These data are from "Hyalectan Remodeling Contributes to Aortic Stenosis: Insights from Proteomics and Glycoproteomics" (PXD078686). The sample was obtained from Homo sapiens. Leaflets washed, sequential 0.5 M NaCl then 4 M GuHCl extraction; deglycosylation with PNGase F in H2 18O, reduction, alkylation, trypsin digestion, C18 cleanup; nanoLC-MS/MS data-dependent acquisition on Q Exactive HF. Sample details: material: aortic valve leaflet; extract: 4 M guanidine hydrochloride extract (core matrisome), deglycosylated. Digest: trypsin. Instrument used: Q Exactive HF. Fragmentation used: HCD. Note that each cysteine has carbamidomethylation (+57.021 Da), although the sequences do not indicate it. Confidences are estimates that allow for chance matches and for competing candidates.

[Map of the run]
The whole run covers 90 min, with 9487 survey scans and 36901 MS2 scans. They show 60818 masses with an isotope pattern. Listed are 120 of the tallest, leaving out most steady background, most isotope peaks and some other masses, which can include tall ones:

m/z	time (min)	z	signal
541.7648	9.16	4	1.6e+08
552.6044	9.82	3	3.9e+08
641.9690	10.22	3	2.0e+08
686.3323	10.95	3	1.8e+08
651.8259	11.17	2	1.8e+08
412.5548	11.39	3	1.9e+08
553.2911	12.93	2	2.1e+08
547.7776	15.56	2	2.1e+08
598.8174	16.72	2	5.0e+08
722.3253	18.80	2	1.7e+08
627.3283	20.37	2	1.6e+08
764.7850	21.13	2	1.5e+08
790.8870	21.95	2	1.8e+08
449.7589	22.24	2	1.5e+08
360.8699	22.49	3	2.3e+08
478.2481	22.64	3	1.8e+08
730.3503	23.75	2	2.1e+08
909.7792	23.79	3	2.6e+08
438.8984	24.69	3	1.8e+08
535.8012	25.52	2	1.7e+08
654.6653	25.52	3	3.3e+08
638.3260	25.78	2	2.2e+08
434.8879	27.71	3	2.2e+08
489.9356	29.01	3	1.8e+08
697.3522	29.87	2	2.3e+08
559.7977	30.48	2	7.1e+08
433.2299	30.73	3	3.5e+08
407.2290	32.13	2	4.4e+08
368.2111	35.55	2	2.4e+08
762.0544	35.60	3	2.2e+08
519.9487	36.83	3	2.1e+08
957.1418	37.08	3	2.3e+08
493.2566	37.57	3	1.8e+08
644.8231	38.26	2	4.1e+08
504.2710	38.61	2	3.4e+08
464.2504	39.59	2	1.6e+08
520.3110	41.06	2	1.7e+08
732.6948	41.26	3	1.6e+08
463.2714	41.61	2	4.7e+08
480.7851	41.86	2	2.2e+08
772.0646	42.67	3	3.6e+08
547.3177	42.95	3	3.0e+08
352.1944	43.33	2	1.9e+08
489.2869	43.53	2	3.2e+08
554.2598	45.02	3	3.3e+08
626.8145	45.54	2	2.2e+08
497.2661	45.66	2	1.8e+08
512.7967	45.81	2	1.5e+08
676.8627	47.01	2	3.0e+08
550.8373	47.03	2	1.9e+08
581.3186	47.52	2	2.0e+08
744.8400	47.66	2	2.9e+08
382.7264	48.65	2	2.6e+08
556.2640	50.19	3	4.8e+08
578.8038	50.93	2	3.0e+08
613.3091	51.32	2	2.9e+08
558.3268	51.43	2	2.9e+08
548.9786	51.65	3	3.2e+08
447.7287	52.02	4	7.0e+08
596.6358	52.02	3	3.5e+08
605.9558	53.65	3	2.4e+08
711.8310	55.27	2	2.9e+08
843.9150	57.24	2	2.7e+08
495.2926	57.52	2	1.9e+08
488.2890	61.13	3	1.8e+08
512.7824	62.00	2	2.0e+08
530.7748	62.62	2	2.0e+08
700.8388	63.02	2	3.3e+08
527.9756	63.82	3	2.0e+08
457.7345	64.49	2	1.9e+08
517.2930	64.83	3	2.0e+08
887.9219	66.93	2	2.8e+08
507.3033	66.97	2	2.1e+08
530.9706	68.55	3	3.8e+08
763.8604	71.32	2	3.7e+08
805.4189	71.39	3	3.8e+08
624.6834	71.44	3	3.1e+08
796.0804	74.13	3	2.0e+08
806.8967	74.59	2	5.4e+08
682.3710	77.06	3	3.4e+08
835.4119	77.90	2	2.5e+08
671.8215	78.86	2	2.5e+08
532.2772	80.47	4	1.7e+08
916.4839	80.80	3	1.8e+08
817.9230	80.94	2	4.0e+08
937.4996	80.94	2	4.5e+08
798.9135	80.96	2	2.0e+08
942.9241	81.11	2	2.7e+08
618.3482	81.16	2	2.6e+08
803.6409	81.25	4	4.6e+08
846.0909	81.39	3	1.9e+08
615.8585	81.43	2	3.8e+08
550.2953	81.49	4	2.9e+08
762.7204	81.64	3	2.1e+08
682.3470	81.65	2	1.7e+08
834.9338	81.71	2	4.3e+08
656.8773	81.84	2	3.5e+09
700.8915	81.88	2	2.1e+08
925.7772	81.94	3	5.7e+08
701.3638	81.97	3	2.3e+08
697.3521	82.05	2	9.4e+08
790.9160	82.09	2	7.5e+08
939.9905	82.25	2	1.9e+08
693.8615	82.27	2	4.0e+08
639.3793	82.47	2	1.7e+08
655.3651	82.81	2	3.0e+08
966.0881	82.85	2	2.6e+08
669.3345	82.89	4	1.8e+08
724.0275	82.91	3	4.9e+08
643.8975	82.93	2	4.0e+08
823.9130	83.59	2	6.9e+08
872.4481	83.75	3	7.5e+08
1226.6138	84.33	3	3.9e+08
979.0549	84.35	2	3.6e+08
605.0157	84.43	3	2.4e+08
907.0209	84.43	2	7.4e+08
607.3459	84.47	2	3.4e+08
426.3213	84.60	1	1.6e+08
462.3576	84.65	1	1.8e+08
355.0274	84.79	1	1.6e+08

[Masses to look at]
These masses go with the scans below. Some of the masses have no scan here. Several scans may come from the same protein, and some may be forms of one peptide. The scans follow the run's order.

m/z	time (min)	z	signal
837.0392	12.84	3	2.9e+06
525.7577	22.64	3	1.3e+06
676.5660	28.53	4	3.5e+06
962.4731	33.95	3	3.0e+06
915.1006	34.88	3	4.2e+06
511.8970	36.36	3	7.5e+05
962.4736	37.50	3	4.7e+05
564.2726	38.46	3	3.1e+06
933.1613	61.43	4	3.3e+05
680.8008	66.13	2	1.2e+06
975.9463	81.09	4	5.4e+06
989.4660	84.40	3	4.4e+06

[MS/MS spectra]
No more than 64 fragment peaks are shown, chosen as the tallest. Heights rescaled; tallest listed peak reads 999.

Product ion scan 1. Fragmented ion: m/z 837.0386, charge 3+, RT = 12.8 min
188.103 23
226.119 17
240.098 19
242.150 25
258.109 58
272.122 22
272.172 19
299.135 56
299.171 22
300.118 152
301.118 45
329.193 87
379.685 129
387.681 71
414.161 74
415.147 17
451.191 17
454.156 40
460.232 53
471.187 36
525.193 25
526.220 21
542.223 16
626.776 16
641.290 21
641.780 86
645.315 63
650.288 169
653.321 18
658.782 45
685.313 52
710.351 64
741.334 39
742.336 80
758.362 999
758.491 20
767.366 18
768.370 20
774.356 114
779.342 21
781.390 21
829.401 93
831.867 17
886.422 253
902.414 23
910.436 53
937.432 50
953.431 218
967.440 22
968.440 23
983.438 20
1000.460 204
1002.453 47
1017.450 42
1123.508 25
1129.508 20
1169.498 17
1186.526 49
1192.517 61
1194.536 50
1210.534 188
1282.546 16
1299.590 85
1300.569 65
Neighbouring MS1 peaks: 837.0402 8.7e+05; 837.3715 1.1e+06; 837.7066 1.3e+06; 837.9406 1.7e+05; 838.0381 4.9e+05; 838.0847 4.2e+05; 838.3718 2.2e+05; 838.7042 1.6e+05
Identified fragments:
ion	m/z
AGP internal	226.119
P(+15.99)GS-H2O internal	240.098
P(+15.99)GS internal	258.109
y2	272.172
P(+15.99)GQ internal	299.135
GEP(+15.99) internal	300.118
b4	301.118
y3	329.193
y7++	379.685
b5	414.161
y4	460.232
P(+15.99)GENG internal	471.187
b7	542.223
y13-H2O++	641.290
y13-NH3++	641.780
y6	645.315
y13++	650.288
y7-NH3	741.334
y7	758.362
b9	767.366
y8	829.401
b19-H2O++	831.867
y9	886.422
b11	953.431
y10-NH3	983.438
y10	1000.460
b13	1123.508
y11	1129.508
y12-NH3	1169.498
y12	1186.526
b14-H2O	1192.517
b14	1210.534
y13-NH3	1282.546
y13	1299.590
Possible sequences:
#1 GDAGP(+15.99)AGPKGEP(+15.99)GSP(+15.99)GENGAP(+15.99)GQMGPR, 65%
#2 GDAGPAGP(+15.99)KGEP(+15.99)GSP(+15.99)GENGAP(+15.99)GQMGPR, 10%
The fragments leave the site open.
From: Collagen alpha-1(I) chain (COL1A1, P02452), if the peptide is right

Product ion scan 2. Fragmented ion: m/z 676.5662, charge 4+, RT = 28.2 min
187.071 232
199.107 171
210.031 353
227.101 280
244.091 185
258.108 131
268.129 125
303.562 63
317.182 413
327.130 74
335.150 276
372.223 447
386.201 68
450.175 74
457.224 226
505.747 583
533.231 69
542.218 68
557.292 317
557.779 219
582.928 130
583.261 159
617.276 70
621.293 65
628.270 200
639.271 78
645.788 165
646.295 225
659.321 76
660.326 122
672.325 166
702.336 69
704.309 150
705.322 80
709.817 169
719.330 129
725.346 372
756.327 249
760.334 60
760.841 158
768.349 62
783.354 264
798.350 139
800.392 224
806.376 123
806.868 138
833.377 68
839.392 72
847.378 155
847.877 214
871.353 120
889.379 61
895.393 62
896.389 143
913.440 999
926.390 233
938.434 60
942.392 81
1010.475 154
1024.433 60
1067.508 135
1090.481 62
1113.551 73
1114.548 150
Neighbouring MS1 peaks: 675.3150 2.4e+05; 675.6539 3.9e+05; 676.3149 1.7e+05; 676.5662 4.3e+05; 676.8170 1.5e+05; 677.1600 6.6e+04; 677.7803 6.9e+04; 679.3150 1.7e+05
Identified fragments:
ion	m/z
GE internal	187.071
GAD internal	244.091
P(+15.99)GP internal	268.129
y4	372.223
y10++	457.224
y11++	505.747
P(+15.99)GADGQ internal	542.218
P(+15.99)GDRGE internal	628.270
b14++	645.788
b14++ iso1	646.295
y7	672.325
b16++	709.817
y8-H2O	725.346
b8	756.327
b17++	783.354
y9	800.392
b19++	847.378
b19++ iso1	847.877
y10	913.440
b10	926.390
y11	1010.475
y12	1067.508
Possible sequences:
#1 GAP(+15.99)GDRGEP(+15.99)GPP(+15.99)GPAGFAGPP(+15.99)GADGQPGAK, 35%
From: Collagen alpha-1(I) chain (COL1A1, P02452), if the peptide is right

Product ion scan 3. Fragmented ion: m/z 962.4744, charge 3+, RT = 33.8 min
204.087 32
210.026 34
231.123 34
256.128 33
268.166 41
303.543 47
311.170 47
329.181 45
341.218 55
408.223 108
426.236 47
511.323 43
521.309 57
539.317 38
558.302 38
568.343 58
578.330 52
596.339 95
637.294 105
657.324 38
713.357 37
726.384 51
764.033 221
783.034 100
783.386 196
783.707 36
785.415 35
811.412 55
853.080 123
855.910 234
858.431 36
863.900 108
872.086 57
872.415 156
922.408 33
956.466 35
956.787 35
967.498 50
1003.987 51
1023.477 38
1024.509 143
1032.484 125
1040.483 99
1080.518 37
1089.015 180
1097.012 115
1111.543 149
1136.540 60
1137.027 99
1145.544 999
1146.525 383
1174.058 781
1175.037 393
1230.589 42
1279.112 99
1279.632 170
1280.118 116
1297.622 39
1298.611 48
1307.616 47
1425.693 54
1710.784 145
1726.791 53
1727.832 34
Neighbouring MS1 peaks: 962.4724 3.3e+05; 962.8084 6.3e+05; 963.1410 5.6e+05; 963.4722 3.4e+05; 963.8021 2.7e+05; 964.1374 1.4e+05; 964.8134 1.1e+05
Identified fragments:
ion	m/z
TGP internal	256.128
GPI internal	268.166
b4-H2O	311.170
b4	329.181
b5-H2O	408.223
b5	426.236
a6	511.323
b6-H2O	521.309
b6	539.317
y6	558.302
a7	568.343
b7-H2O	578.330
b7	596.339
y16++	713.357
y8	726.384
y19++	855.910
y30+++	872.086
y30+++ iso1	872.415
parent-H2O+++	956.466
parent-NH3+++	956.787
y11	967.498
y23++	1003.987
y24-H2O++	1023.477
y12	1024.509
y24++	1032.484
b25++	1080.518
y25++	1089.015
y13	1111.543
y26-H2O++	1136.540
y26-NH3++	1137.027
y26++	1145.544
y27++	1174.058
y28++	1230.589
y29++	1279.112
y15	1297.622
y30-H2O++	1298.611
y30++	1307.616
y16	1425.693
y19	1710.784
Possible sequences:
#1 GLTGPIGP(+15.99)P(+15.99)GPAGAP(+15.99)GDKGESGPSGPAGPTGAR, 65%
#2 GLTGPIGPP(+15.99)GP(+15.99)AGAP(+15.99)GDKGESGPSGPAGPTGAR, 5%
The fragments leave the site open.
From: Collagen alpha-1(I) chain (COL1A1, P02452), if the peptide is right

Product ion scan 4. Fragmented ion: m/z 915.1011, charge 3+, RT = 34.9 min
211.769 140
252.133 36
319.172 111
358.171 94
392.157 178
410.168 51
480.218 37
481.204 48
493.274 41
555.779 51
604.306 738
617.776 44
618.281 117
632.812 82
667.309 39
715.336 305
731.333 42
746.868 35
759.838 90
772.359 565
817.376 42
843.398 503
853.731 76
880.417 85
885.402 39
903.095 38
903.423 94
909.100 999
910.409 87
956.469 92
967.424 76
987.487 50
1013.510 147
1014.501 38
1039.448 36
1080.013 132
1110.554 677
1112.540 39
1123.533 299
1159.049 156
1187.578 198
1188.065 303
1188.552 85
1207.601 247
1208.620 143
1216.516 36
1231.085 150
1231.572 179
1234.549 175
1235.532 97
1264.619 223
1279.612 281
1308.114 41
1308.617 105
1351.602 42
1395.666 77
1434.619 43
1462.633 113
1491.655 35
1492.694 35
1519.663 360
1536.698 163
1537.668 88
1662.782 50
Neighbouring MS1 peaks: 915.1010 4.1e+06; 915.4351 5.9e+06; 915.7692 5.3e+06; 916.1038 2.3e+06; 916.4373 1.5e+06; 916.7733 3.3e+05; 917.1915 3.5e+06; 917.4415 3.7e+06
Identified fragments:
ion	m/z
GPP internal	252.133
y3	319.172
y7++	358.171
b5-NH3	410.168
b6-H2O	480.218
b6-NH3	481.204
PPGLAG internal	493.274
y12++	555.779
y13++	604.306
b14-NH3++	617.776
y6	618.281
y14++	632.812
y7	715.336
b16-H2O++	731.333
y16++	746.868
b17-H2O++	759.838
y8	772.359
b18++	817.376
y9	843.398
y19++	880.417
b20-H2O++	885.402
parent-H2O+++	909.100
b10-NH3	910.409
y10	956.469
b11-NH3	967.424
y11	1013.510
y23++	1080.013
y12	1110.554
y24++	1123.533
y25++	1159.049
y26++	1187.578
y13	1207.601
y27++	1231.085
b14-NH3	1234.549
y14	1264.619
y28++	1279.612
y29++	1308.114
y29++ iso1	1308.617
y15	1395.666
b16-NH3	1462.633
y16	1492.694
b17-NH3	1519.663
b17	1536.698
y18	1662.782
Possible sequences:
#1 QGPSGASGERGPP(+15.99)GPMGPPGLAGPP(+15.99)GESGR, 70%
From: Collagen alpha-1(I) chain (COL1A1, P02452), if the peptide is right

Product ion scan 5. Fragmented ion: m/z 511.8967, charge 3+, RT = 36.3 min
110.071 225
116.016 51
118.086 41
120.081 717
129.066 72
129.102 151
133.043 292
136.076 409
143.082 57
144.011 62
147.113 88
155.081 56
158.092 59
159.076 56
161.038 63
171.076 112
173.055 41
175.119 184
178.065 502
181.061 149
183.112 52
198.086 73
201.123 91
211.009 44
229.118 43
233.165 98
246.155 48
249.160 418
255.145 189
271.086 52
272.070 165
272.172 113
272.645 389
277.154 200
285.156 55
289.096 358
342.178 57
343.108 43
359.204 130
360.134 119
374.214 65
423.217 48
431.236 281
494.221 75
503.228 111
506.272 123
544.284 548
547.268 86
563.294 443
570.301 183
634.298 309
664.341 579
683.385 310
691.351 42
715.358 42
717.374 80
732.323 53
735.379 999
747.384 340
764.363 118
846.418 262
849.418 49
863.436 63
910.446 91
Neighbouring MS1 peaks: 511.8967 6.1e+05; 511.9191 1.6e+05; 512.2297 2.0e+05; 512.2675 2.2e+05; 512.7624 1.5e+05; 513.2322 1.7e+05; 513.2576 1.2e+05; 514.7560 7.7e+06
Identified fragments:
ion	m/z
imm. F	120.081
y1-NH3	158.092
b2	173.055
y1	175.119
y6++	272.645
y4	374.214
y5	431.236
y6	544.284
y7	691.351
y9	849.418
Possible sequences:
#1 GDGGPP(+15.99)GMTGFP(+15.99)GAAGR, 30%
#2 GDGGPPGM(+15.99)TGFP(+15.99)GAAGR, 5%
The fragments leave the site open.
From: Collagen alpha-2(I) chain (COL1A2, P08123), if the peptide is right

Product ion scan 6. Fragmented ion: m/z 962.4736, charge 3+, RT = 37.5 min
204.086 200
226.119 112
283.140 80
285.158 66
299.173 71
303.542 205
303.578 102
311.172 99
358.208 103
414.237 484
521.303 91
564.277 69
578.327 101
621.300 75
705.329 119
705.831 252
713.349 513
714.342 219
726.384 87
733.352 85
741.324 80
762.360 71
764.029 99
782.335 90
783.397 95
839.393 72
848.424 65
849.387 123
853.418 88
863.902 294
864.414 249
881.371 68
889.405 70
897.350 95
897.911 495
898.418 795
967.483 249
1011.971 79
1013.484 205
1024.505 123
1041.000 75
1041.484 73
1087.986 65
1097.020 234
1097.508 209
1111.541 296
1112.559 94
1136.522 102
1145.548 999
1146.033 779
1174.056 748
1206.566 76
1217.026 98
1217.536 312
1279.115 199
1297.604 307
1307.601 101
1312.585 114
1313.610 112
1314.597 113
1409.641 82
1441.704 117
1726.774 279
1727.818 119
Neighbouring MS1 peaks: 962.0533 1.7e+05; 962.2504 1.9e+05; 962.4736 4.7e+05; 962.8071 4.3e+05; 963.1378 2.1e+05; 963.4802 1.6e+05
Identified fragments: nothing assigned
Possible sequences: no reliable match

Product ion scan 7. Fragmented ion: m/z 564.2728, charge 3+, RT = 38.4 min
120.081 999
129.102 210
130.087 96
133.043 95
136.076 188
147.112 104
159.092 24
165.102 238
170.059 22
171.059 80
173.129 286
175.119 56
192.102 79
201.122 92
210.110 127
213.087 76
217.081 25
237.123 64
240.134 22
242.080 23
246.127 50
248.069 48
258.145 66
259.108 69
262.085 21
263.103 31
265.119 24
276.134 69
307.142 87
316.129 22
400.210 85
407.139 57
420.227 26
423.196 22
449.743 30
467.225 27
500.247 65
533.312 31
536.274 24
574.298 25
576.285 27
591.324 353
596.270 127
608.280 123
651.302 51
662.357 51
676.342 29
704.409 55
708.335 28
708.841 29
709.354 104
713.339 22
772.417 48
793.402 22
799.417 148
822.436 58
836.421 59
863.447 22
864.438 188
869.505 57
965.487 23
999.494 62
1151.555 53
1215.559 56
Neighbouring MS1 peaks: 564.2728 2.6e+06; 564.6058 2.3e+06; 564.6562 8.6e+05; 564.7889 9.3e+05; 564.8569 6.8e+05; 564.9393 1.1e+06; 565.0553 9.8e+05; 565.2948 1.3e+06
Identified fragments:
ion	m/z
imm. F	120.081
y1-H2O	129.102
y1-NH3	130.087
imm. Y	136.076
y1	147.112
y2-H2O	258.145
b2-NH3	259.108
b2	276.134
y3	423.196
y8++	500.247
y4	536.274
y10-CH4SO++	576.285
y10++	608.280
y5	651.302
b12++	708.335
b12++ iso1	708.841
y7-CH4SO	772.417
y7	836.421
y8	999.494
y10-CH4SO	1151.555
y10	1215.559
Possible sequences:
#1 FQTVTDYGKDLM(+15.99)EK, 99%
From: Apolipoprotein A-II (APOA2, P02652)

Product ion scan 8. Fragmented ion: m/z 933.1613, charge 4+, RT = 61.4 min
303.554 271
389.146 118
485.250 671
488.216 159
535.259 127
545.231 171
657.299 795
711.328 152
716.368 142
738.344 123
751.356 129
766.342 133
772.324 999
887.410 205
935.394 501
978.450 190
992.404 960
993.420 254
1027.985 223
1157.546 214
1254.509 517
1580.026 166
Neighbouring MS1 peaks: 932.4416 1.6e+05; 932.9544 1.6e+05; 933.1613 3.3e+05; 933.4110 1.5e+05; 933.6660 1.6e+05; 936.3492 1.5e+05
Identified fragments:
ion	m/z
y3	485.250
y5	657.299
b16++	711.328
y6	772.324
b10	887.410
y7	935.394
b22++	978.450
y8	992.404
b23++	1027.985
y10	1254.509
Possible sequences:
#1 GPQGHQGPAGPP(+15.99)GPP(+15.99)GP(+15.99)P(+15.99)GPPGVSGGGYDFGYDGDFYR, 15%
#2 GPQGHQGPAGP(+15.99)P(+15.99)GPPGPP(+15.99)GPP(+15.99)GVSGGGYDFGYDGDFYR, 15%
The fragments leave the site open.
From: Collagen alpha-2(I) chain (COL1A2, P08123), if the peptide is right

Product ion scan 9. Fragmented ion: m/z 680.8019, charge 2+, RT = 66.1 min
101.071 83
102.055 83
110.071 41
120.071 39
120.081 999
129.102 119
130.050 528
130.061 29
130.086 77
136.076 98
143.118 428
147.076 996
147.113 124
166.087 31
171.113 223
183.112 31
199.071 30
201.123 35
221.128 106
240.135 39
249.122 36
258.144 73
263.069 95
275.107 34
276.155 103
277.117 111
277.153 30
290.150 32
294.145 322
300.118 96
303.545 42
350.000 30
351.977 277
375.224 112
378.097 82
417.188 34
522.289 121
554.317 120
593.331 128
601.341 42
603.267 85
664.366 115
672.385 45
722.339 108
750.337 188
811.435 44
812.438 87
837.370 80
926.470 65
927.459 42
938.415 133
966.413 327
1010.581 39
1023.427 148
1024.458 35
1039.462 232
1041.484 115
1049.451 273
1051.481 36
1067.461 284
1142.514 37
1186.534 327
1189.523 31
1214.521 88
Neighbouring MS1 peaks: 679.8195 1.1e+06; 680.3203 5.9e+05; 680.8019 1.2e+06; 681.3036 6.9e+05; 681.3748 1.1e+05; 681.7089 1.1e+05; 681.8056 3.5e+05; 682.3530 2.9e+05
Identified fragments:
ion	m/z
imm. Q	101.071
imm. E	102.055
imm. F	120.081
y1-NH3	130.050
y1	147.076
TF-CO internal	221.128
TF internal	249.122
y2-NH3	277.117
y2	294.145
b3	417.188
b4	603.267
a5	722.339
b5	750.337
b6	837.370
a7	938.415
b7	966.413
a8	1039.462
b8-H2O	1049.451
b8	1067.461
a9	1186.534
b9	1214.521
Possible sequences:
#1 MREWFSETFQ, 99%
From: Apolipoprotein C-I (APOC1, P02654)

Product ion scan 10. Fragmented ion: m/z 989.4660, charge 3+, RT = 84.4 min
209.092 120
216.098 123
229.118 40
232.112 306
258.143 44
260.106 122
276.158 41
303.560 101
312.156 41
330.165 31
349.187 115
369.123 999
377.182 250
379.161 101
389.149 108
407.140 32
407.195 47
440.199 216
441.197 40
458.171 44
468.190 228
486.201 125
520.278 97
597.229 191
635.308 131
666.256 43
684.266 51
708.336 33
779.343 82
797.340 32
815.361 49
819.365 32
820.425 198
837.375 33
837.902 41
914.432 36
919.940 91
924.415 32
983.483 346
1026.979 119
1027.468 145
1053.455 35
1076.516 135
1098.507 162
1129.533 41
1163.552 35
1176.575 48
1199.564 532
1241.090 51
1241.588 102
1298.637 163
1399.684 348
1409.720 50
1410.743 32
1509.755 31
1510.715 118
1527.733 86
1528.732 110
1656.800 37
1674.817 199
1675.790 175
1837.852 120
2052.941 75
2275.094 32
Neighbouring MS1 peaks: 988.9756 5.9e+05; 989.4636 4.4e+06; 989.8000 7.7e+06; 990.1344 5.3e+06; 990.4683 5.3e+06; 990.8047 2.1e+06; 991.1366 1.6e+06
Identified fragments:
ion	m/z
b2-H2O	209.092
SQ internal	216.098
VE internal	229.118
CV-CO internal	232.112
y2-H2O	258.143
CV internal	260.106
y2	276.158
ESL-H2O internal	312.156
ESL internal	330.165
YGK internal	349.187
b3-H2O	369.123
FQT internal	377.182
SQY internal	379.161
CVE internal	389.149
y3	407.195
b4-H2O	468.190
b4	486.201
y4	520.278
b5-H2O	597.229
y5	635.308
b6-H2O	684.266
b7-H2O	797.340
b7	815.361
y7	820.425
y14++	837.902
b8	914.432
y8	983.483
y17++	1026.979
y18++	1076.516
y9	1098.507
b10	1129.533
y20++	1176.575
y10	1199.564
y21++	1241.090
y21++ iso1	1241.588
y11	1298.637
y12	1399.684
y13-NH3	1510.715
y13	1527.733
y13 iso1	1528.732
y14-H2O	1656.800
y14	1674.817
y15	1837.852
y17	2052.941
Possible sequences:
#1 EPCVESLVSQYFQTVTDYGKDLMEK, 99%
From: Apolipoprotein A-II (APOA2, P02652)

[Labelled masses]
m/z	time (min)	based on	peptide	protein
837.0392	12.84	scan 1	GDAGP(+15.99)AGPKGEP(+15.99)GSP(+15.99)GENGAP(+15.99)GQMGPR (uncertain)	COL1A1, if the peptide is right
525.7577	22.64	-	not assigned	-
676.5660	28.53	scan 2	GAP(+15.99)GDRGEP(+15.99)GPP(+15.99)GPAGFAGPP(+15.99)GADGQPGAK (only a guess)	COL1A1, if the peptide is right
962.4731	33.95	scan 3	GLTGPIGP(+15.99)P(+15.99)GPAGAP(+15.99)GDKGESGPSGPAGPTGAR (uncertain)	COL1A1, if the peptide is right
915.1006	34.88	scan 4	QGPSGASGERGPP(+15.99)GPMGPPGLAGPP(+15.99)GESGR (uncertain)	COL1A1, if the peptide is right
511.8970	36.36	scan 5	GDGGPP(+15.99)GMTGFP(+15.99)GAAGR (only a guess)	COL1A2, if the peptide is right
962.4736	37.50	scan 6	not assigned	-
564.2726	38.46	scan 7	FQTVTDYGKDLM(+15.99)EK	APOA2
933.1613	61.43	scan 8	GPQGHQGPAGPP(+15.99)GPP(+15.99)GP(+15.99)P(+15.99)GPPGVSGGGYDFGYDGDFYR (only a guess)	COL1A2, if the peptide is right
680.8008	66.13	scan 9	MREWFSETFQ	APOC1
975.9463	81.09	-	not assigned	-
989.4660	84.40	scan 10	EPCVESLVSQYFQTVTDYGKDLMEK	APOA2

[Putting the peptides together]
- Scans 7 and 10: 2 peptides of Apolipoprotein A-II (APOA2, P02652). These scans cover residues 27-51 of its 100 residues.